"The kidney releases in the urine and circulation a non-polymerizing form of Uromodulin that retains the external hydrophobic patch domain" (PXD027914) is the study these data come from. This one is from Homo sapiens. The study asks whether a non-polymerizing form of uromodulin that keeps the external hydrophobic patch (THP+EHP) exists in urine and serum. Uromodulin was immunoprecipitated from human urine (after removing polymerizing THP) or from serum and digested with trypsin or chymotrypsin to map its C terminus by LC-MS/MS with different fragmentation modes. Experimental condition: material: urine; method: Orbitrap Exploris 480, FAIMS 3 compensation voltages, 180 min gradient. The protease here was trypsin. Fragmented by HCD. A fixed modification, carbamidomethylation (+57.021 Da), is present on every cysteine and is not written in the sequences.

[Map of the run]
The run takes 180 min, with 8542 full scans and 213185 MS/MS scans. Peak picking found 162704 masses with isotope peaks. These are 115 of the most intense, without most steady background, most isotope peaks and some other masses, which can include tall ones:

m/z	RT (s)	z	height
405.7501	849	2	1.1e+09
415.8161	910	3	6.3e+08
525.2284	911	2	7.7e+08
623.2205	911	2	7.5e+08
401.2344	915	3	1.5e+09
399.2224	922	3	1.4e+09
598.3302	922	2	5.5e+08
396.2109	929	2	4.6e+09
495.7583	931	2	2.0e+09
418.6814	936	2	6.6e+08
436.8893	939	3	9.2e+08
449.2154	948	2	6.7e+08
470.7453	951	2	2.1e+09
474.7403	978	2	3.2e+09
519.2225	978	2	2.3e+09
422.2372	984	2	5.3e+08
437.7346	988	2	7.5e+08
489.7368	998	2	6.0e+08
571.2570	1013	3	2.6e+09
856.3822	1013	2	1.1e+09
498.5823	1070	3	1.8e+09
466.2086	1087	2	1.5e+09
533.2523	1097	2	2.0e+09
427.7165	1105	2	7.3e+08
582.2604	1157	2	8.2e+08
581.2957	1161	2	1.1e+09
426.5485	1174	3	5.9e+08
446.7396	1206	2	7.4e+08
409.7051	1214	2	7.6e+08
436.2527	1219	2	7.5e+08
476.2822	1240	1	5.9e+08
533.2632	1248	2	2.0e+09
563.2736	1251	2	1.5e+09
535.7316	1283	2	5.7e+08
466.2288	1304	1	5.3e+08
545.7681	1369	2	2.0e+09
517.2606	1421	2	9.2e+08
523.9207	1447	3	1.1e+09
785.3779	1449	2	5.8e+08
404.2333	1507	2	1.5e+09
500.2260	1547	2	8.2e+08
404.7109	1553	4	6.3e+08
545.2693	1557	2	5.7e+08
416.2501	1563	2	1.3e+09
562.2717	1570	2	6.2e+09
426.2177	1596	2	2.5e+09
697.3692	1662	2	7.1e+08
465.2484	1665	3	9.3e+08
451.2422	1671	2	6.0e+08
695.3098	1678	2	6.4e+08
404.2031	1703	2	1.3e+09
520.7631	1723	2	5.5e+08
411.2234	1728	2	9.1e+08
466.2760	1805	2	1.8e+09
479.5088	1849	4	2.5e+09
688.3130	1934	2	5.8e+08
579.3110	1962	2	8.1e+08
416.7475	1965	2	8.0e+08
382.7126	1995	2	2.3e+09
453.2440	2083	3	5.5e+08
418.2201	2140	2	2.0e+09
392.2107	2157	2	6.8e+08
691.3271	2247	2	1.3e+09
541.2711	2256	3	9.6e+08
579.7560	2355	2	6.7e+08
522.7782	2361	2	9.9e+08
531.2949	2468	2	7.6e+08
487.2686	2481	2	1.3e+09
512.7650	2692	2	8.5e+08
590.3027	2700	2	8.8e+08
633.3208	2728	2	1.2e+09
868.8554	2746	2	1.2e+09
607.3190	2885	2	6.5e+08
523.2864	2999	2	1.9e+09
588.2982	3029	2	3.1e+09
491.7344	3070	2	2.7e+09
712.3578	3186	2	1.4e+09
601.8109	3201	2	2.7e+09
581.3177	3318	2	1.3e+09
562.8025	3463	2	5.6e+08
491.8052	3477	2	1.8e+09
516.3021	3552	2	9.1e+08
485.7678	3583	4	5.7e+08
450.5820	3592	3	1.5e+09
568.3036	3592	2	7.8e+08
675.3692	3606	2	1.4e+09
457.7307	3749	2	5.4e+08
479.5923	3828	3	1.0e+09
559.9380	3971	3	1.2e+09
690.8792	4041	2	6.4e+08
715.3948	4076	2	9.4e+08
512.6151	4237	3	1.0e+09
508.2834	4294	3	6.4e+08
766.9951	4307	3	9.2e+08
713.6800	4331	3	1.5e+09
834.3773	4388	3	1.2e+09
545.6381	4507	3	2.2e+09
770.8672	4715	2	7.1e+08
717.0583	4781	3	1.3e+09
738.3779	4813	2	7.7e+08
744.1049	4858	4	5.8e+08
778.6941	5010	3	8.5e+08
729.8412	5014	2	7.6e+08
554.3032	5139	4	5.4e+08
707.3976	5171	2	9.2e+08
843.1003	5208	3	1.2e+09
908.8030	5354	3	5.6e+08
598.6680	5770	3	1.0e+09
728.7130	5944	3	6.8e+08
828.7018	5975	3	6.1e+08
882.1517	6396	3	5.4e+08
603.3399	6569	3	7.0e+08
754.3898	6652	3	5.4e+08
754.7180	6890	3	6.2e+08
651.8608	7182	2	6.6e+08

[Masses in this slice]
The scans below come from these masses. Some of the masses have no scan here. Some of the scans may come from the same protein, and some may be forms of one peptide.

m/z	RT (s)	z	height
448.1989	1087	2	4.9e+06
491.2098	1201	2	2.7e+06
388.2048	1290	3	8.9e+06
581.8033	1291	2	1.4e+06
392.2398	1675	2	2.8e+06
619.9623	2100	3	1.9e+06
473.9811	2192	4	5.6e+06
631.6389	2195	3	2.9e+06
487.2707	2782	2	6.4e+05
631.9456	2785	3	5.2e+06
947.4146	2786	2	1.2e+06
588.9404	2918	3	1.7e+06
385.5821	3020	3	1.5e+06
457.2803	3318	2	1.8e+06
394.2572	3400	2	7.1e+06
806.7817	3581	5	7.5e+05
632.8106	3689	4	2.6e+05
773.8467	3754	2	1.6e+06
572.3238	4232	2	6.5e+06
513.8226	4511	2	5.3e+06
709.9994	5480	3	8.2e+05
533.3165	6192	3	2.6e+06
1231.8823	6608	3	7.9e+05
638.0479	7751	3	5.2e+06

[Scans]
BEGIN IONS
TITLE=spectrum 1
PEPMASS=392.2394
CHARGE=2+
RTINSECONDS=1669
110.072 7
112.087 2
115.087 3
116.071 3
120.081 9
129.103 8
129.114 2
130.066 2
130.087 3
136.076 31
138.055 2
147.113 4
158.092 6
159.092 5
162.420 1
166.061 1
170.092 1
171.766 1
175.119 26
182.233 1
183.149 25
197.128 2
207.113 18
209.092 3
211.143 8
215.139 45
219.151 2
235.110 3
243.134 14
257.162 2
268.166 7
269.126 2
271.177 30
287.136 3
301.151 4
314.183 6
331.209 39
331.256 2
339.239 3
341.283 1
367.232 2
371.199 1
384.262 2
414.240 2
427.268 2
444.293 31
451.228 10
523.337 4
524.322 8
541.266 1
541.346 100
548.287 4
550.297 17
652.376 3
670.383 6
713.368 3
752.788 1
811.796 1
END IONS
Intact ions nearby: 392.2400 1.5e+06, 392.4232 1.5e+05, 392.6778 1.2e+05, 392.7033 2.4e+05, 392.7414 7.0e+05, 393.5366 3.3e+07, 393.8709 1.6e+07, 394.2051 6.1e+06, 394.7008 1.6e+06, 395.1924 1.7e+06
Match: IEPIGVR
Probability: 99%
Source protein: Ceruloplasmin (CP, P00450)
Explained peaks: y5 (541.346); a2 (215.139); y3 (331.209); y4 (444.293); y5 2+ (271.177); y1 (175.119); int PI-CO (183.149); b2 (243.134); y5-NH3 (524.322); int PI (211.143); int PIG (268.166); y6 (670.383); y3-NH3 (314.183); y1-NH3 (158.092); y6-H2O (652.376); y4-NH3 (427.268); y2-NH3 (257.162); int PIGV (367.232); immonium R-NH3 (112.087); immonium R (129.114)

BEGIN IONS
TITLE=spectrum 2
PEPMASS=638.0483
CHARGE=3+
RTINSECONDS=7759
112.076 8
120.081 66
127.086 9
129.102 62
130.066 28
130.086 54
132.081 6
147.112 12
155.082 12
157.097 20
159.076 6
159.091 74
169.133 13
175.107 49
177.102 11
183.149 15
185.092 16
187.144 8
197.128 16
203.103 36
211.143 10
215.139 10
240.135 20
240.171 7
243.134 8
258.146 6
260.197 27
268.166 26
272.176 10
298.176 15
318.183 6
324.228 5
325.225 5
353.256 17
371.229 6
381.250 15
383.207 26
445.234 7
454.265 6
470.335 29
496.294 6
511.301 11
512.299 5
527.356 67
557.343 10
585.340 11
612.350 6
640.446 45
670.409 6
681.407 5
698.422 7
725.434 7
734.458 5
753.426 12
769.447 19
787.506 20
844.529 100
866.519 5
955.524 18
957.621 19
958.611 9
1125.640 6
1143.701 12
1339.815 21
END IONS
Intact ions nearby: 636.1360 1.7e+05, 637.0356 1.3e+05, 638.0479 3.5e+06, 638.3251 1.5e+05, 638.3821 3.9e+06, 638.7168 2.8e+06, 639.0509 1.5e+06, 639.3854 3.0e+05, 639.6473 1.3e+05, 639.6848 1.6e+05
Match: TTIEKPVWLGFLGPIIK
Probability: 99%
Source protein: Ceruloplasmin (CP, P00450)
Explained peaks: y8 (844.529); immonium W (159.091); y5 (527.356); immonium F (120.081); y1-H2O (129.102); y1-NH3 (130.086); a2 (175.107); y6 (640.446); b2 (203.103); y4 (470.335); y2 (260.197); int PVW (383.207); int LGP (268.166); y12 (1339.815); int EK-H2O (240.135); y7 (787.506); y9 (957.621); b7 (769.447); b8 (955.524); b2-H2O (185.092); int PV (197.128); b3-H2O (298.176); int LGPI (381.250); int PI-CO (183.149); int PV-CO (169.133); int GP (155.082); y10 (1143.701); y1 (147.112); int KPVW (511.301); int PI (211.143); int TI (215.139); int GP-CO (127.086); y3 2+ (187.144); int IE (243.134); b4 (445.234); int EK (258.146); b10 (1125.640); int PVWL (496.294); int EKPV (454.265); y12 2+ (670.409); int LGF (318.183); int IEK (371.229); y13 2+ (734.458); int KPV (325.225); int PII (324.228)

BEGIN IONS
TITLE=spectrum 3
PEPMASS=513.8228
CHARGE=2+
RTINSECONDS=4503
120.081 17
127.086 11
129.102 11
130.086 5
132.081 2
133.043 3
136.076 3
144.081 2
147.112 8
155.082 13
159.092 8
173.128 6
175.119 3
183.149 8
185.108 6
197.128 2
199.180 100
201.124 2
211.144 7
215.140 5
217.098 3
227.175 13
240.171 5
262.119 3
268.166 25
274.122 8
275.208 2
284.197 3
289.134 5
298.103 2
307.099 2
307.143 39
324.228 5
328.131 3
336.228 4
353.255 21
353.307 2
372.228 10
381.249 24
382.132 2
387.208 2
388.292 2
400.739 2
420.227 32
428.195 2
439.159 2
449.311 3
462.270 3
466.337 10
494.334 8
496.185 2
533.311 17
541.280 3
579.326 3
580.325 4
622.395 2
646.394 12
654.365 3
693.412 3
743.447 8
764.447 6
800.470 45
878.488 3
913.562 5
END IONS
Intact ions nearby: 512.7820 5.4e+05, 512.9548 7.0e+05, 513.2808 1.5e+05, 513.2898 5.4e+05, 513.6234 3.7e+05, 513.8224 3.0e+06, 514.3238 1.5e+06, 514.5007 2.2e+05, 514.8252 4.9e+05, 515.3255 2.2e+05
Match: LIGPLIICK
Probability: 95%
Source protein: Ceruloplasmin (CP, P00450) (or a close relative)
Explained peaks: a2 (199.180); y7 (800.470); y2 (307.143); y3 (420.227); int IGP (268.166); b4 (381.249); a4 (353.255); y4 (533.311); int GP (155.082); b2 (227.175); y5 (646.394); int GP-CO (127.086); y1-H2O (129.102); y6 2+ (372.228); a5 (466.337); b5 (494.334); int PL-CO (183.149); y1 (147.112); y6 (743.447); int IC (274.122); int PL (211.144); int PLI (324.228); y1-NH3 (130.086); y8 (913.562); y2-H2O (289.134); immonium C(cam) (133.043); b3 (284.197); int IIC (387.208); y7 2+ (400.739)

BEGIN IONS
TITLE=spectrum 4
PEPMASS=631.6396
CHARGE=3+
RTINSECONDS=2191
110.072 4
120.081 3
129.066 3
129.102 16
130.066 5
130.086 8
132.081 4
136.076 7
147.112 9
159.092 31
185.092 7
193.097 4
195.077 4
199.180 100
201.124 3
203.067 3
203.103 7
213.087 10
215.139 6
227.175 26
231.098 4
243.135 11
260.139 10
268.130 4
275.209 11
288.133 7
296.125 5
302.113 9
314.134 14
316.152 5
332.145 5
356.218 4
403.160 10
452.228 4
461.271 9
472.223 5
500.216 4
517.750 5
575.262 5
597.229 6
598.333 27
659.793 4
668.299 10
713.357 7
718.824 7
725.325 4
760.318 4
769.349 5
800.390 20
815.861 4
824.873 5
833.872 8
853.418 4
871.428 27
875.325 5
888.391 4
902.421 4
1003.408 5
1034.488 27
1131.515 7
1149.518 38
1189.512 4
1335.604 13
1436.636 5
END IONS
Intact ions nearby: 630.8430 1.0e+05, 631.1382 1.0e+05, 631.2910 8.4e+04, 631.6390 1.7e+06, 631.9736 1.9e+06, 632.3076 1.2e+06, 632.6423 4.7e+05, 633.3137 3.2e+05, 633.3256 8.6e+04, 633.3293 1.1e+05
Match: IIETTWDYASDHGEKK
Probability: 99%
Source protein: Ceruloplasmin (CP, P00450)
Explained peaks: a2 (199.180); y10 (1149.518); immonium W (159.092); y8 (871.428); y9 (1034.488); y5 (598.333); b2 (227.175); y7 (800.390); y1-H2O (129.102); int ETT-H2O (314.134); y11 (1335.604); int IE (243.135); y2 (275.209); y11 2+ (668.299); int TWD (403.160); int ET-H2O (213.087); int TW-CO (260.139); y1 (147.112); y4 (461.271); int WD (302.113); y1-NH3 (130.086); y14 2+ (833.872); int TT-H2O (185.092); immonium Y (136.076); int TT (203.103); int TW (288.133); y10-H2O (1131.515); y12 2+ (718.824); y6 (713.357); int IE-CO (215.139); y14-H2O 2+ (824.873); y10 2+ (575.262); int ETT (332.145); y13 2+ (769.349); y12 (1436.636); y9 2+ (517.750); immonium H (110.072); y11-NH3 2+ (659.793); int ET (231.098); int HGEK (452.228); y8-H2O (853.418); b3 (356.218); int SD (203.067)

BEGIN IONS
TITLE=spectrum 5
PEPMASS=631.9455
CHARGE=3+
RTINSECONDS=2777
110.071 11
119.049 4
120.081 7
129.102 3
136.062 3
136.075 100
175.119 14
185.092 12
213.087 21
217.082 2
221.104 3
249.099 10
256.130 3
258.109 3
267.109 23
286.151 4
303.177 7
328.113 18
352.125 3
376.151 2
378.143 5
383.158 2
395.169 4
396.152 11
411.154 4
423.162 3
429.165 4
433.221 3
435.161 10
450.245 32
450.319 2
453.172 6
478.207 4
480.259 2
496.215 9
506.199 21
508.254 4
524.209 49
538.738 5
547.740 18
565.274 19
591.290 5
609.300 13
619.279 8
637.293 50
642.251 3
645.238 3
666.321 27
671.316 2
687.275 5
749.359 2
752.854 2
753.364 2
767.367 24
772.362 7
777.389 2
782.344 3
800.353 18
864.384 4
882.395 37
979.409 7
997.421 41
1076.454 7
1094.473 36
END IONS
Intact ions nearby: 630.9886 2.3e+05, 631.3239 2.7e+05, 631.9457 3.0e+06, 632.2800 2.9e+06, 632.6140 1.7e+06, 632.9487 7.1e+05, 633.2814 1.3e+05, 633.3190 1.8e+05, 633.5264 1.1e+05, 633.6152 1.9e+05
Match: EHEGAIYPDN(+0.98)TTDFQR
Probability: 99%
Source protein: Ceruloplasmin (CP, P00450)
Explained peaks: immonium Y (136.075); b6 (637.293); b5 (524.209); y8 (997.421); y7 (882.395); y9 (1094.473); y3 (450.245); y5 (666.321); y6 (767.367); b2 (267.109); b5-H2O (506.199); int PD (213.087); y4 (565.274); int PDN(+0.98) (328.113); y9 2+ (547.740); b7 (800.353); y1 (175.119); a6 (609.300); int PD-CO (185.092); immonium H (110.071); b3 (396.152); b4-H2O (435.161); b2-H2O (249.099); a5 (496.215); b6-H2O (619.279); a7 (772.362); y8-H2O (979.409); immonium F (120.081); y9-H2O (1076.454); y2 (303.177); b4 (453.172); b3-H2O (378.143); y9-H2O 2+ (538.738); int PDN(+0.98)T (429.165); int HEGA (395.169); y2-NH3 (286.151); y7-H2O (864.384); b7-H2O (782.344); int PDN(+0.98)TTD (645.238); int EGA (258.109); y3-NH3 (433.221); y6-H2O (749.359); int N(+0.98)T (217.082); int YPD (376.151)

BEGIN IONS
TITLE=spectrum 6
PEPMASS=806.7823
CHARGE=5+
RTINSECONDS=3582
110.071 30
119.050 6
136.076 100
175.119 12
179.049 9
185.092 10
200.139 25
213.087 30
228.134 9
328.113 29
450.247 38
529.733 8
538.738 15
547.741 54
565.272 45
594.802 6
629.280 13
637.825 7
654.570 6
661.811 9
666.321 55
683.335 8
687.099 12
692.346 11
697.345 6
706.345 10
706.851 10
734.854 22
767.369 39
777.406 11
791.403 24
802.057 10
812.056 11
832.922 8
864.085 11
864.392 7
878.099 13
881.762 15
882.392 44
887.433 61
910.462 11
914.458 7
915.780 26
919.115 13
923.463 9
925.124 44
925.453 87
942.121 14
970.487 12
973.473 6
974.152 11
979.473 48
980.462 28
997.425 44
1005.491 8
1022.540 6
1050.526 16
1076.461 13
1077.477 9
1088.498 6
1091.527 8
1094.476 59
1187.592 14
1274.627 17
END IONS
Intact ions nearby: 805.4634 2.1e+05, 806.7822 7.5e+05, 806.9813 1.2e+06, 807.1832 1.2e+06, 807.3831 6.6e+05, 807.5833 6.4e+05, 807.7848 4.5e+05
Relative to scan 5, the neutral mass is about 2136.06 Da heavier. The peaks in common include scan 5's y3, y4, y5, y6, y7, y8, y9 and y9 2+.
Match: NLASRPYTFHSHGITYYKEHEGAIYPDN(+0.98)TTDFQR
Probability: 99%
Source protein: Ceruloplasmin (CP, P00450)
Explained peaks: immonium Y (136.076); b24 3+ M+1 (925.453); b23 3+ (887.433); y9 (1094.476); y5 (666.321); y9 2+ (547.741); b25 3+ (979.473); y4 (565.272); y8 (997.425); y7 (882.392); b24 3+ (925.124); y6 (767.369); y3 (450.247); immonium H (110.071); int PD (213.087); int PDN(+0.98) (328.113); a2 (200.139); b14 2+ (791.403); b13 2+ (734.854); b11 (1274.627); b9 (1050.526); y9-H2O 2+ (538.738); b10 (1187.592); y9-H2O (1076.461); y10 2+ (629.280); y1 (175.119); b12 2+ M+1 (706.851); b12 2+ (706.345); int PD-CO (185.092); b16 2+ (923.463); b2 (228.134); b15-H2O 2+ (832.922); y7-H2O (864.392); b11 2+ (637.825); b16-H2O 2+ (914.458); a9 (1022.540); b28 3+ (1088.498); b12-H2O 2+ (697.345)

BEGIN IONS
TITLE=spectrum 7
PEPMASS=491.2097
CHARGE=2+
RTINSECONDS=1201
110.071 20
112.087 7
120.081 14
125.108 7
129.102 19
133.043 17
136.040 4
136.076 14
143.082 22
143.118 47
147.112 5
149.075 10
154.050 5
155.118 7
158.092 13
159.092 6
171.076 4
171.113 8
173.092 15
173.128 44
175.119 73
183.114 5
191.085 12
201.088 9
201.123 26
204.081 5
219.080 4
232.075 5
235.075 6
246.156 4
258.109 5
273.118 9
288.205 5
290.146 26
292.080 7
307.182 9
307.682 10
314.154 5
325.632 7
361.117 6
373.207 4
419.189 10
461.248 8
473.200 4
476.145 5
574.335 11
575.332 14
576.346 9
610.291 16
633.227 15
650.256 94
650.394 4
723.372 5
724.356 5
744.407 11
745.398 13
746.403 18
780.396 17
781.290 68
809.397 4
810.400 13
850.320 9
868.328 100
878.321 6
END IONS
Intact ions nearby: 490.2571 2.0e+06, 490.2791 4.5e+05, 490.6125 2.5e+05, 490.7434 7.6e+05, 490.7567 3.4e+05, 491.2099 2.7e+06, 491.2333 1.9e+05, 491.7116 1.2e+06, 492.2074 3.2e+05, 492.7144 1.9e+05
Match: LSMCAEDR
Probability: 99%
Source protein: Ceruloplasmin (CP, P00450)
Explained peaks: y7 (868.328); y5 (650.256); y1 (175.119); y6 (781.290); a2 (173.128); b2 (201.123); y2 (290.146); immonium C(cam) (133.043); int AE-CO (173.092); y5-NH3 (633.227); y1-NH3 (158.092); int SM-CO (191.085); y3 (419.189); int AE (201.088); y7-H2O (850.320); y2-NH3 (273.118); y5 2+ (325.632); immonium R-NH3 (112.087); int MC (292.080); int CAE (361.117); int CA-CO (204.081); b3-H2O (314.154); int CAED (476.145); int CA (232.075); b2-H2O (183.114); y4-NH3 (473.200); int SM (219.080)

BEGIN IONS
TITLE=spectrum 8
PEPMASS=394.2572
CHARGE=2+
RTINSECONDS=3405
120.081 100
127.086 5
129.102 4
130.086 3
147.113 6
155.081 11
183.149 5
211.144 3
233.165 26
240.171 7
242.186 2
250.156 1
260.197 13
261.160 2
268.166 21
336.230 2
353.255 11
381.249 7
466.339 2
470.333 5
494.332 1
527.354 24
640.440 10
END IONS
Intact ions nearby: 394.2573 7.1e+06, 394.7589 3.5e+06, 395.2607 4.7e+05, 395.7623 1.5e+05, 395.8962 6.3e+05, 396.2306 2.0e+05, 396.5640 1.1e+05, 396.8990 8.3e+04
Relative to scan 2, this peptide measures about 1124.62 Da lighter. Shared peaks include scan 2's y1, y2, y4, y5 and y6.
Match: FLGPIIK
Probability: 99%
Source protein: Ceruloplasmin (CP, P00450)
Explained peaks: immonium F (120.081); a2 (233.165); y5 (527.354); int LGP (268.166); y2 (260.197); int GP (155.081); y6 (640.440); int LGPI (381.249); y1 (147.113); int PI-CO (183.149); int GP-CO (127.086); y4 (470.333); y1-H2O (129.102); int PI (211.144); y1-NH3 (130.086); y2-H2O (242.186); b2 (261.160)

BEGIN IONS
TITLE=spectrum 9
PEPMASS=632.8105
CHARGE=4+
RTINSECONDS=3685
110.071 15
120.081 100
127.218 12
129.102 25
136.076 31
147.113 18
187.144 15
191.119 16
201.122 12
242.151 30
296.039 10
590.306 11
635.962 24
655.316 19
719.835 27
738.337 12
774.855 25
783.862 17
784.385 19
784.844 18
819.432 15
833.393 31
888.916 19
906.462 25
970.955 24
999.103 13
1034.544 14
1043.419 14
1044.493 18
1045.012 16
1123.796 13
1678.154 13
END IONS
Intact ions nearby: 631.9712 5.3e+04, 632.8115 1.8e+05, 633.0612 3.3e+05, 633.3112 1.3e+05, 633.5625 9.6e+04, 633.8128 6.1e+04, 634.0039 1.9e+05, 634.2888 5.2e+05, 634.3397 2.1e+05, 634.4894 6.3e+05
Match: AGLQAFFQVQECN(+0.98)KSSSKDNIR
Probability: 90%
Source protein: Ceruloplasmin (CP, P00450)
Explained peaks: immonium F (120.081); y14 2+ (833.393); b3 (242.151); y12 2+ (719.835); y8 (906.462); y13-H2O 2+ (774.855); y16 2+ (970.955); y11 2+ (655.316); y15-NH3 2+ (888.916); y17 2+ (1044.493); y13 2+ (783.862); y7 (819.432); y9 (1034.544)

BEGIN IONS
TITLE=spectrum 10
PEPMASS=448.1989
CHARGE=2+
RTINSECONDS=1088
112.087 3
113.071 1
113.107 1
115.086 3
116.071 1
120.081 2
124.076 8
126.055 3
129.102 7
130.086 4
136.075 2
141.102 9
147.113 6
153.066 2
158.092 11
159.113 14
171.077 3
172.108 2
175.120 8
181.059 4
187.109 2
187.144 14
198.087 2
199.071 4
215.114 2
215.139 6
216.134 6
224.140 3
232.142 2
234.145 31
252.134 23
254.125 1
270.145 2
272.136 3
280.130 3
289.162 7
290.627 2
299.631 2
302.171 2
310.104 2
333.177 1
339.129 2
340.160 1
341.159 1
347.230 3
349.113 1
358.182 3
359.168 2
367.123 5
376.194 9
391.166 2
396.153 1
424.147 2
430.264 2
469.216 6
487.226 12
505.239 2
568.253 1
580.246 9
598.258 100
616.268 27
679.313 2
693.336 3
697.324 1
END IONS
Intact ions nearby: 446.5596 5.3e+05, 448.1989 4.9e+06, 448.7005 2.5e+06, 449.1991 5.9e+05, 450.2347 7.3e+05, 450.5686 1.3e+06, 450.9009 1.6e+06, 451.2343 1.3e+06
Match: DFQESNR
Probability: 95%
Source protein: Ceruloplasmin (CP, P00450)
Explained peaks: y5-NH3 (616.268); y4-H2O (487.226); y1-NH3 (158.092); y3 (376.194); y1 (175.120); y2 (289.162); immonium R-NH3 (112.087); y3-H2O (358.182); y2-NH3 (272.136); y4 (505.239); b3 (391.166); immonium F (120.081); y3-NH3 (359.168)

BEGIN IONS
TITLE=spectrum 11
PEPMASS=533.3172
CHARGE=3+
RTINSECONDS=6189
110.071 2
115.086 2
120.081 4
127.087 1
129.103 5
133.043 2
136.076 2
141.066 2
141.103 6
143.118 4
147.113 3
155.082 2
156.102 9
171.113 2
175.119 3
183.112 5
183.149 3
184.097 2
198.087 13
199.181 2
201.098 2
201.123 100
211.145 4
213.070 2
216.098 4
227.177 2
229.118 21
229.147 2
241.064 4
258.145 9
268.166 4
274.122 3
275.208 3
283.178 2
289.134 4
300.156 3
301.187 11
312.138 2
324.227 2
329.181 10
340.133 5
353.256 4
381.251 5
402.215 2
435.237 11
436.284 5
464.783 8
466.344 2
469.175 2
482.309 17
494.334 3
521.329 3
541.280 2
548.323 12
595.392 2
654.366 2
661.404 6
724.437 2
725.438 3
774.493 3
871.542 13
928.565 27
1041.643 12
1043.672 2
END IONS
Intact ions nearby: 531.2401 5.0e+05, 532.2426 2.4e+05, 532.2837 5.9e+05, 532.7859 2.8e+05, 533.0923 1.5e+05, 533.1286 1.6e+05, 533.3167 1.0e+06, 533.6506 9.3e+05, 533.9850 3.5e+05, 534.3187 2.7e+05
Match: DIASGLIGPLIICKK
Probability: 99%
Source protein: Ceruloplasmin (CP, P00450)
Explained peaks: a2 (201.123); y8 (928.565); b2 (229.118); int ASG-H2O (198.087); y7 (871.542); y9 (1041.643); y4 (548.323); y3 (435.237); int IASG (329.181); int SGL (258.145); y8 2+ (464.783); y5 (661.404); int LIGP (381.251); y1-H2O (129.103); int GL-CO (143.118); int CK (289.134); int ASG (216.098); int PL (211.145); int IGP (268.166); y1 (147.113); y9 2+ (521.329); int IC (274.122); int PLIICK (725.438); y2 (275.208); y6 (774.493); b3 (300.156); int PL-CO (183.149); int LI-CO (199.181); int PLI (324.227); int GL (171.113); immonium C(cam) (133.043); int GP (155.082); int ICK (402.215); int LI (227.177); int GP-CO (127.087)

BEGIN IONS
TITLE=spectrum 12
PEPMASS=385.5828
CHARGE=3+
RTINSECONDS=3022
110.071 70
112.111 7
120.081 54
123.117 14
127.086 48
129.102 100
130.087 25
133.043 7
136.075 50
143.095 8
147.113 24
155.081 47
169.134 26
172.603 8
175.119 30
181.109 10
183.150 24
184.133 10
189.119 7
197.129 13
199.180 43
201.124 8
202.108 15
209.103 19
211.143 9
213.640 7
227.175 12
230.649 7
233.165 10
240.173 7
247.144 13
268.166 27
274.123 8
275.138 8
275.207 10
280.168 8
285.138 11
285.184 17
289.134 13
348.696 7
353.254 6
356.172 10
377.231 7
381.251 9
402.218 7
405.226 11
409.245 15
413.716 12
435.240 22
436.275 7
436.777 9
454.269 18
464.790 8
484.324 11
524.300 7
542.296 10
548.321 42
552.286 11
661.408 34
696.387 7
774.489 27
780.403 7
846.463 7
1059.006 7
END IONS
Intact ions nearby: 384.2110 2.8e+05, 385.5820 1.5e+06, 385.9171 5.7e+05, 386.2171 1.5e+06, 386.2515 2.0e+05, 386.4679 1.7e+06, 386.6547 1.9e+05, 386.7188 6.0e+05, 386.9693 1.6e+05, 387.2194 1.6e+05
Relative to scan 3, this peptide measures about 128.10 Da heavier. Recurring here: that scan's b2, b4 and y1. Shifted by that mass, divided by the ion's charge: scan 3's y2 to 435.240 (y3 here), y3 to 548.321 (y4 here), y4 to 661.408 (y5 here), y5 to 774.489 (y6 here), y6 2+ to 436.275 (y7 2+ here).
Match: LIGPLIICKK
Probability: 95%
Source protein: Ceruloplasmin (CP, P00450) (or a close relative)
Explained peaks: y1-H2O (129.102); a2 (199.180); y4 (548.321); y5 (661.408); y6 (774.489); int IGP (268.166); y1-NH3 (130.087); y1 (147.113); y3 (435.240); b2 (227.175); y2 (275.207); b4 (381.251); y8 2+ (464.790); y7 2+ (436.275); immonium C(cam) (133.043); int ICK (402.218); a4 (353.254)

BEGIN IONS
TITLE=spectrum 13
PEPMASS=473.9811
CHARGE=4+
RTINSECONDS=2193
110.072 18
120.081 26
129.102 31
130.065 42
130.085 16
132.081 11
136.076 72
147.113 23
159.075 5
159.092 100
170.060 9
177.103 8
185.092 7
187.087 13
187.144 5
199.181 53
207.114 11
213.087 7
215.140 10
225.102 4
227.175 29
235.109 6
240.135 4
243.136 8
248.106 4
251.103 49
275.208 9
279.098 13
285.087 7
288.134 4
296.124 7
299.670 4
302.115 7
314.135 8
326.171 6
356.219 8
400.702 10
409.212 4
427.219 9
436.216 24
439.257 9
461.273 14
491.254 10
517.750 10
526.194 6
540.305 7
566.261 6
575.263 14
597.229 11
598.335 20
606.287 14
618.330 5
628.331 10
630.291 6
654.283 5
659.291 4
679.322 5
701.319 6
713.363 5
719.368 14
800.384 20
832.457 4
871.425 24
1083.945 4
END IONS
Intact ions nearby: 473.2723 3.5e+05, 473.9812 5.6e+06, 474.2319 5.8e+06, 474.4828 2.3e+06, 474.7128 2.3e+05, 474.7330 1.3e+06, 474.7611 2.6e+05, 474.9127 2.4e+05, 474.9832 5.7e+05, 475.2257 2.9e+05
Same neutral mass as scan 4, in a different charge state and at about the same time. The peaks in common include that scan's y2, y4, y5, y6, y7, y8, y9 2+ and y10 2+.
Match: IIETTWDYASDHGEKK
Probability: 99%
Source protein: Ceruloplasmin (CP, P00450)
Explained peaks: immonium W (159.092); immonium Y (136.076); a2 (199.181); int DY-CO (251.103); y1-H2O (129.102); b2 (227.175); y8 (871.425); y8 2+ (436.216); y1 (147.113); y7 (800.384); y5 (598.335); immonium H (110.072); y1-NH3 (130.085); y4 (461.273); y10 2+ (575.263); int DY (279.098); int YA-CO (207.114); int IE-CO (215.140); y9 2+ (517.750); y7 2+ (400.702); y8-H2O 2+ (427.219); y2 (275.208); b4-H2O (439.257); int IE (243.136); b3 (356.219); b5-H2O (540.305); int WD (302.115); int YA (235.109); y10-H2O 2+ (566.261); int AS (159.075); y6 (713.363); y11-H2O 2+ (659.291); int TW (288.134); y5 2+ (299.670)

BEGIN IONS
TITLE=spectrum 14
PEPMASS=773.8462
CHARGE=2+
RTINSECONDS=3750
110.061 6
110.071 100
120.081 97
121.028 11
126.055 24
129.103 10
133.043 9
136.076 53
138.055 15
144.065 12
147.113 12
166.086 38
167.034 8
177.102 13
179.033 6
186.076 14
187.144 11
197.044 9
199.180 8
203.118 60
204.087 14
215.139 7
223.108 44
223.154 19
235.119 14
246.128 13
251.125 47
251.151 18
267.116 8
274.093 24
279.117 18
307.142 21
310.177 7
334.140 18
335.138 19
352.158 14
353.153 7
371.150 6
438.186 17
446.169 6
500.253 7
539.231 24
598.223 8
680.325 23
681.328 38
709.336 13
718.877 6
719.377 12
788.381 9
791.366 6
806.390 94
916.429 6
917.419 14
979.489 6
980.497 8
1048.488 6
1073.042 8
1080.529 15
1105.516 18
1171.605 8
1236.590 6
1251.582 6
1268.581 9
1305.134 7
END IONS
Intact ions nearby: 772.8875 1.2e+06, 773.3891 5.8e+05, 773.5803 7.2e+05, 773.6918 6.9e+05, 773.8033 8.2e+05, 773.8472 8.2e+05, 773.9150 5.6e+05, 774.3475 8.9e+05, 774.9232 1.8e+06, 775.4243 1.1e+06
Match: FMYGNQPGLTMCK
Probability: 99%
Source protein: Ceruloplasmin (CP, P00450)
Explained peaks: immonium F (120.081); y7 (806.390); immonium Y (136.076); a2 (251.125); y4 (539.231); y2 (307.142); int YGN (335.138); y10 (1105.516); b2 (279.117); y3 (438.186); y8-NH3 (917.419); y6 (709.336); y1 (147.113); y1-H2O (129.103); y7-H2O (788.381); y11 (1268.581); immonium C(cam) (133.043); int PGLTM (500.253); y9 (1048.488); y8-H2O (916.429)

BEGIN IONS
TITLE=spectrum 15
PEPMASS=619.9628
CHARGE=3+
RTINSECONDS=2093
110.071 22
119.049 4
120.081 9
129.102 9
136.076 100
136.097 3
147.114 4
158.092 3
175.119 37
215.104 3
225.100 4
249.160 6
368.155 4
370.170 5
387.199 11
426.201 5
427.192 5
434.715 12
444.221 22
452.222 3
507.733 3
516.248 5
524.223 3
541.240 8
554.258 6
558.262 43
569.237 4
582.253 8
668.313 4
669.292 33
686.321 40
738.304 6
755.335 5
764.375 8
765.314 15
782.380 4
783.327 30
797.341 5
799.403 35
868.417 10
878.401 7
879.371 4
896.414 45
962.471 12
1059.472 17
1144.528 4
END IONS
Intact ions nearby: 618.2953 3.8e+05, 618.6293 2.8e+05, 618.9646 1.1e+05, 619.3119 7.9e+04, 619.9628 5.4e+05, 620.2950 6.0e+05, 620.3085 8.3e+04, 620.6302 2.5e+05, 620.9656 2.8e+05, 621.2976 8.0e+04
Match: VDTEHSNIYLQNGPDR
Probability: 99%
Source protein: Ceruloplasmin (CP, P00450)
Explained peaks: immonium Y (136.076); b8 (896.414); y5 (558.262); y6 (686.321); y1 (175.119); y7 (799.403); b6 (669.292); b7 (783.327); immonium H (110.071); y4 (444.221); b9 (1059.472); b7-H2O (765.314); y8 (962.471); y3 (387.199); a8 (868.417); y5-NH3 (541.240); b5 (582.253); b8-H2O (878.401); a5 (554.258); y4-NH3 (427.192); y3-NH3 (370.170); a7 (755.335); int TEH (368.155); y7-NH3 (782.380); y6-H2O (668.313); int HS (225.100); b2 (215.104); y1-NH3 (158.092); int HSNI (452.222)

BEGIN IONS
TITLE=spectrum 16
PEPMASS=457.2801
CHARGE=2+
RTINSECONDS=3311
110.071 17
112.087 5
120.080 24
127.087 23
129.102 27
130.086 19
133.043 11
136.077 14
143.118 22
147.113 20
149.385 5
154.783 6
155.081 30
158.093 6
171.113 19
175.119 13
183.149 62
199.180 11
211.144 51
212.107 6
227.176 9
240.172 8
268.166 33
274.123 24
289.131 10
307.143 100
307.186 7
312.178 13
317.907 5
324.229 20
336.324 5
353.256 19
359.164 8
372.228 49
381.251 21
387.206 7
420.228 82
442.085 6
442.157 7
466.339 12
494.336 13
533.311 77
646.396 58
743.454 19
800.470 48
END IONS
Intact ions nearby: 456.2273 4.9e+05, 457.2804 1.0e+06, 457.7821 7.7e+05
Against scan 3, the neutral mass is about 113.09 Da lighter. Shared peaks include scan 3's y1, y2, y3, y4, y5, y6, y6 2+ and y7. Moved by the same mass: scan 3's b3 to 171.113 (b2 here), b4 to 268.166 (b3 here), b5 to 381.251 (b4 here).
Match: IGPLIICK
Probability: 95%
Source protein: Ceruloplasmin (CP, P00450) (or a close relative)
Explained peaks: y2 (307.143); y3 (420.228); y4 (533.311); int PL-CO (183.149); y5 (646.396); int PL (211.144); y6 2+ (372.228); y7 (800.470); b3 (268.166); int GP (155.081); y1-H2O (129.102); int IC (274.123); int GP-CO (127.087); a2 (143.118); b4 (381.251); int PLI (324.229); y1 (147.113); a4 (353.256); y1-NH3 (130.086); b2 (171.113); y6 (743.454); b5 (494.336); a5 (466.339); immonium C(cam) (133.043); int LI-CO (199.180); y2-H2O (289.131); int LI (227.176); a3 (240.172); int IIC (387.206)

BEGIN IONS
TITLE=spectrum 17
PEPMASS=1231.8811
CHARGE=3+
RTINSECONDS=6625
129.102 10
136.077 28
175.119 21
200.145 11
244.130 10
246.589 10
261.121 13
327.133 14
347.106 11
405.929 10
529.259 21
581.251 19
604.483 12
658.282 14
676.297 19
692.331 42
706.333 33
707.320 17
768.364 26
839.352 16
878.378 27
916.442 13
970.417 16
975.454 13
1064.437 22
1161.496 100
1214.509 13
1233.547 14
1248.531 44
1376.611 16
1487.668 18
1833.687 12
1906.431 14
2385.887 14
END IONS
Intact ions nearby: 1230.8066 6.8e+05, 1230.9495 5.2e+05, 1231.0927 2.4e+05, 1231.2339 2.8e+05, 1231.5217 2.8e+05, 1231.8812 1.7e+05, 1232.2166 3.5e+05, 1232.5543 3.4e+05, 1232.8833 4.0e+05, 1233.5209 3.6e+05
Match: ADDKVYPGEQYTYMLLATEEQSPGEGDGNCVTR
Probability: 90%
Source protein: Ceruloplasmin (CP, P00450)
Explained peaks: y11 (1161.496); y12 (1248.531); b6 (692.331); y6 (706.333); immonium Y (136.077); y8 (878.378); y10 (1064.437); y1 (175.119); b5 (529.259); int PGEQYT (676.297); y11 2+ (581.251); y13 (1376.611); b9 (975.454); int DK (244.130)

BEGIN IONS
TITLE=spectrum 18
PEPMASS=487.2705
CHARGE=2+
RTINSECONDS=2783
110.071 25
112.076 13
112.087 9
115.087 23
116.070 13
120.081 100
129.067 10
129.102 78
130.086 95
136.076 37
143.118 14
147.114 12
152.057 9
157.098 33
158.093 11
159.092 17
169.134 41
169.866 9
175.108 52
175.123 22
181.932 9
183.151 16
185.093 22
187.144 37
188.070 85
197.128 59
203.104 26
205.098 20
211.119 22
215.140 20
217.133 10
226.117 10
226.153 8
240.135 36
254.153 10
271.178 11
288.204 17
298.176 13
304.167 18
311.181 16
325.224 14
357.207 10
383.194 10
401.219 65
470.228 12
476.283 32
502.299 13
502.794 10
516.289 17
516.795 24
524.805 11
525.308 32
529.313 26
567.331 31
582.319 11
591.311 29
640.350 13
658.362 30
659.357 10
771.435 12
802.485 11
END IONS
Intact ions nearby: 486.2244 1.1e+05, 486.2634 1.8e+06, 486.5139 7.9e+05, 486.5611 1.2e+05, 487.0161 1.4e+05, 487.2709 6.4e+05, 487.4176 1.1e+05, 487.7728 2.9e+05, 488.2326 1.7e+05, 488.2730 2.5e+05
Relative to scan 2, this peptide measures about 938.60 Da lighter. Shared peaks include that scan's b2. Shifted by that mass: that scan's y10 to 205.098 (y1 here), y12 to 401.219 (y3 here).
Match: TTIEKPVW
Probability: 99%
Source protein: Ceruloplasmin (CP, P00450)
Explained peaks: y3 (401.219); a2 (175.108); y5 (658.362); b2 (203.104); y4 (529.313); b2-H2O (185.093); y1 (205.098); y2 (304.167); immonium W (159.092); int KPV (325.224); b3-H2O (298.176); y5-H2O (640.350); y6 (771.435)

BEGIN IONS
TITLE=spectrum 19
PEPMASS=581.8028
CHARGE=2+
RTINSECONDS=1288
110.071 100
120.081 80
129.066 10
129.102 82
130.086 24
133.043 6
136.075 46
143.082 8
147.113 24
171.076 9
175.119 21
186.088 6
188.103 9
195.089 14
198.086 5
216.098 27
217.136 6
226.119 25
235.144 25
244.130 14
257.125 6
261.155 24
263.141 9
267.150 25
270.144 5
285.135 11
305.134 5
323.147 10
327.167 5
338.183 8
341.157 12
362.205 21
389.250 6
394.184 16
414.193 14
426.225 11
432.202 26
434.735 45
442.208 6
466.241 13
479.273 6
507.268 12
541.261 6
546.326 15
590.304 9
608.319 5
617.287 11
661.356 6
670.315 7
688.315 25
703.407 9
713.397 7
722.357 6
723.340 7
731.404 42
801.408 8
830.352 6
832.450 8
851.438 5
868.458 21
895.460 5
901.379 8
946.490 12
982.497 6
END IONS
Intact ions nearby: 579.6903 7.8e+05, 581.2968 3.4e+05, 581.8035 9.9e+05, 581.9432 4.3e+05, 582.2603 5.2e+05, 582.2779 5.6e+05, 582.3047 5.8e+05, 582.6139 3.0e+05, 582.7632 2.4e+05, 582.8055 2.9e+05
Match: FFHGQALTNK
Probability: 99%
Source protein: Ceruloplasmin (CP, P00450)
Explained peaks: immonium H (110.071); y1-H2O (129.102); immonium F (120.081); y8 2+ (434.735); y7 (731.404); int TN (216.098); b3 (432.202); a2 (267.150); b6 (688.315); y1 (147.113); y2 (261.155); y1-NH3 (130.086); y3 (362.205); y8 (868.458); int HGQA (394.184); y5 (546.326); int HG (195.089); y2-NH3 (244.130); b3-H2O (414.193); int FH (285.135); y8-NH3 2+ (426.225); b5 (617.287); int HGQ (323.147); int TN-CO (188.103); b7 (801.408); b6-H2O (670.315); y7-H2O (713.397); int GQA (257.125); int GQ (186.088); y8-NH3 (851.438); int TN-H2O (198.086)

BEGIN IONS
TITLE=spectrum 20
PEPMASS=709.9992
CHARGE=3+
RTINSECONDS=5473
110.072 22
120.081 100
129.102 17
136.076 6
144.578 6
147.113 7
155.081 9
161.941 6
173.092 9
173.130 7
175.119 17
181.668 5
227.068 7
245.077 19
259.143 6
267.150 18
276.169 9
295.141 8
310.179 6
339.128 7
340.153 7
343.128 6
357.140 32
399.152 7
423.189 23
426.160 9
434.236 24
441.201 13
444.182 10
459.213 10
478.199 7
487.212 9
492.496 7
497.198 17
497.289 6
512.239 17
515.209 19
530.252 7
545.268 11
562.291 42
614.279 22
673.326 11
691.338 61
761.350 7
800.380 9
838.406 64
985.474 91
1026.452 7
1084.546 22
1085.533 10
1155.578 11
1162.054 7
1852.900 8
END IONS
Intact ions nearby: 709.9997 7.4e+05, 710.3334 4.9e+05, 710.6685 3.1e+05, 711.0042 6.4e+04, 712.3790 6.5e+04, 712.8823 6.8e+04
Match: EN(+0.98)LTAPGSDSAVFFEQGTTR
Probability: 95%
Source protein: Ceruloplasmin (CP, P00450)
Explained peaks: immonium F (120.081); y8 (985.474); y7 (838.406); y6 (691.338); y5 (562.291); int PGSD (357.140); y4 (434.236); y9 (1084.546); b2 (245.077); int PGSDSA (515.209); b5-H2O (512.239); y1 (175.119); b4-H2O (441.201); y5-NH3 (545.268); y6-H2O (673.326); y10 (1155.578); b4 (459.213); y2 (276.169); int PG (155.081); int TA (173.092); b5 (530.252); b3-H2O (340.153); b2-H2O (227.068); y2-NH3 (259.143)

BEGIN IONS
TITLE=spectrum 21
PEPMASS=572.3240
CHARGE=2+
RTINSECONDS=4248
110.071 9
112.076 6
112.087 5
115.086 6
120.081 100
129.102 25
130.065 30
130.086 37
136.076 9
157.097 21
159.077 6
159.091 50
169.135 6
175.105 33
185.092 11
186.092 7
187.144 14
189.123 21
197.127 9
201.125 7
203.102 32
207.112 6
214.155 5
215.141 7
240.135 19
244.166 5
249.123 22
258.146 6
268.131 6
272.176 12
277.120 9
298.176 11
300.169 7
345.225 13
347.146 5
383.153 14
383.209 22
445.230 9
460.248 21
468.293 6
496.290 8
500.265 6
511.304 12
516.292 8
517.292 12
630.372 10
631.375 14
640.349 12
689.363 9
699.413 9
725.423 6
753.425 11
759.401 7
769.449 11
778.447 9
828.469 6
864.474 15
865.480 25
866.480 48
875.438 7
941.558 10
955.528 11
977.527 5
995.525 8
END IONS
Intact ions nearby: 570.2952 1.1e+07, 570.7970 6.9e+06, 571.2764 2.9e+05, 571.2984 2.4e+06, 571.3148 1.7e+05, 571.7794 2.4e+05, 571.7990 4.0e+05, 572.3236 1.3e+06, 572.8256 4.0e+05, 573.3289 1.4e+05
Relative to scan 18, the neutral mass is about 170.11 Da heavier. Shared peaks include scan 18's b2. Shifted by that mass: that scan's y4 to 699.413 (y6 here), y5 to 828.469 (y7 here), y6 to 941.558 (y8 here).
Match: TTIEKPVWLG
Probability: 99%
Source protein: Ceruloplasmin (CP, P00450)
Explained peaks: immonium W (159.091); a2 (175.105); b2 (203.102); int PVW (383.209); y2 (189.123); int KPVW (511.304); b7 (769.449); b8 (955.528); b2-H2O (185.092); b3-H2O (298.176); y8 (941.558); y6 (699.413); b4 (445.230); int PVWL (496.290); y7 (828.469)

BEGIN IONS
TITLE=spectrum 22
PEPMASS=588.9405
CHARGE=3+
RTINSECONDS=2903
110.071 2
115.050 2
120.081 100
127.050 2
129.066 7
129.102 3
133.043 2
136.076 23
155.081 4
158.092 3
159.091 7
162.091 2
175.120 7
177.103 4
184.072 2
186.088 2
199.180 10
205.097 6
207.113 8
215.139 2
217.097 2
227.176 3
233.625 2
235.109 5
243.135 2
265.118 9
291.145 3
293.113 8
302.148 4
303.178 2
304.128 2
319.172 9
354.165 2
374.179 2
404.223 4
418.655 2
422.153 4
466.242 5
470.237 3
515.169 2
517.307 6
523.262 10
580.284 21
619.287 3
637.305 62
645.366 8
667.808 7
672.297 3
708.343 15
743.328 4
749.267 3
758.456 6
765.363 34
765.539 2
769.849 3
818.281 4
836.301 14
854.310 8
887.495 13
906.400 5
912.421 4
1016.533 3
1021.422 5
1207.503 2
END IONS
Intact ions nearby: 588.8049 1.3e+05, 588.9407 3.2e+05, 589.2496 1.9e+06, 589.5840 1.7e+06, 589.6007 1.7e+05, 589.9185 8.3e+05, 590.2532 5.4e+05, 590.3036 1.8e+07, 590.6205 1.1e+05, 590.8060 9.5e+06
Compared with scan 13, the neutral mass is about 128.10 Da lighter. Shared peaks include scan 13's b2. Moved by the same mass: scan 13's y5 to 470.237 (y4 here), y7 to 672.297 (y6 here), y8 to 743.328 (y7 here).
Match: IIETTWDYASDHGEK
Probability: 90%
Source protein: Ceruloplasmin (CP, P00450)
Explained peaks: immonium Y (136.076); a2 (199.180); immonium W (159.091); y9 (1021.422); y8 (906.400); y7 (743.328); y4 (470.237); y6 (672.297); b2 (227.176); y1-H2O (129.102); y10 (1207.503); immonium H (110.071)

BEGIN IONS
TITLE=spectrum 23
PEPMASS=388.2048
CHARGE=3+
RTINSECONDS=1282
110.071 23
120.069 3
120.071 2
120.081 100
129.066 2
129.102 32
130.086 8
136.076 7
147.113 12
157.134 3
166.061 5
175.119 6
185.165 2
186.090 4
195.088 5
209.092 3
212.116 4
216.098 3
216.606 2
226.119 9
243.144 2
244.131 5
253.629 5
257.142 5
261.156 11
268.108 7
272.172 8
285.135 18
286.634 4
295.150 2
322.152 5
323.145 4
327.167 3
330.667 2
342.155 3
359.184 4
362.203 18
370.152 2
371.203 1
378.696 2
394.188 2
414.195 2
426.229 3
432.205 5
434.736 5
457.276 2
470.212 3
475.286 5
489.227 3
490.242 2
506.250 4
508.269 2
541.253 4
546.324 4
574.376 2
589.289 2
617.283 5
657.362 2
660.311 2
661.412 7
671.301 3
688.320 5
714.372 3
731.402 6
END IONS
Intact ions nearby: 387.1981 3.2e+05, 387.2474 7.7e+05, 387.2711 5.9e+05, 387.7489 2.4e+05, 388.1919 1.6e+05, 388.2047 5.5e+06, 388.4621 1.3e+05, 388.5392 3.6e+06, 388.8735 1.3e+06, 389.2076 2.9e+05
Same neutral mass as scan 19, in a different charge state and at about the same time. Shared peaks include scan 19's b5, b6, y1, y2, y3, y5, y7 and y8 2+.
Match: FFHGQALTNK
Probability: 99%
Source protein: Ceruloplasmin (CP, P00450)
Explained peaks: immonium F (120.081); y1-H2O (129.102); immonium H (110.071); int FH (285.135); y3 (362.203); y1 (147.113); y2 (261.156); y1-NH3 (130.086); y7 (731.402); y4 (475.286); y2-NH3 (244.131); b6 (688.320); b5 (617.283); y8 2+ (434.736); int HG (195.088); b3 (432.205); int HGQ (323.145); y5 (546.324); b4 (489.227); int TN (216.098); b6-NH3 (671.301); y8-NH3 2+ (426.229); int FHGQ (470.212); y7-NH3 (714.372); int FHG (342.155); b3 2+ (216.606); a5 (589.289); b2 (295.150); y6-NH3 (657.362); y2-H2O (243.144); b3-H2O (414.195); y9 2+ (508.269); y4-H2O (457.276)

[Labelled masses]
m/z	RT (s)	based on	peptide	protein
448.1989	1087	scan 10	DFQESNR	CP
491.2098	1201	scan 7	LSMCAEDR	CP
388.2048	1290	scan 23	FFHGQALTNK	CP
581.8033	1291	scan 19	FFHGQALTNK	CP
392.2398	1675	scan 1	IEPIGVR	CP
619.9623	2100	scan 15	VDTEHSNIYLQNGPDR	CP
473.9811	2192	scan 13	IIETTWDYASDHGEKK	CP
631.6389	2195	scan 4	IIETTWDYASDHGEKK	CP
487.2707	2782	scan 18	TTIEKPVW	CP
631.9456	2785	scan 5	EHEGAIYPDN(+0.98)TTDFQR	CP
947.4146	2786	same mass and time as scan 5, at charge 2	EHEGAIYPDN(+0.98)TTDFQR	CP
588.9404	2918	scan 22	IIETTWDYASDHGEK	CP
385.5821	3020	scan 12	LIGPLIICKK	CP (or a close relative)
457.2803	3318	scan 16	IGPLIICK	CP (or a close relative)
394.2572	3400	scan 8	FLGPIIK	CP
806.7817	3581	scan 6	NLASRPYTFHSHGITYYKEHEGAIYPDN(+0.98)TTDFQR	CP
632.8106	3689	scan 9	AGLQAFFQVQECN(+0.98)KSSSKDNIR	CP
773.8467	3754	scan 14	FMYGNQPGLTMCK	CP
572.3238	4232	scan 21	TTIEKPVWLG	CP
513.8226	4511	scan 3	LIGPLIICK	CP (or a close relative)
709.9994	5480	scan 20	EN(+0.98)LTAPGSDSAVFFEQGTTR	CP
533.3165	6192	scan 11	DIASGLIGPLIICKK	CP
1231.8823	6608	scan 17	ADDKVYPGEQYTYMLLATEEQSPGEGDGNCVTR	CP
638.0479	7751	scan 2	TTIEKPVWLGFLGPIIK	CP

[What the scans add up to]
- Scans 1, 2, 3, 4, 5, 6, 7, 8, 9, 10, 11, 12, 13, 14, 15, 16, 17, 18, 19, 20, 21, 22 and 23: 21 peptides of Ceruloplasmin (CP, P00450). These scans cover residues 28-43, 47-62, 82-98, 111-177, 188-202, 252-258, 273-280, 298-307, 346-367, 396-415, 475-481 and 626-638 of its 1065 residues. 3 of the peptides could also come from a close relative.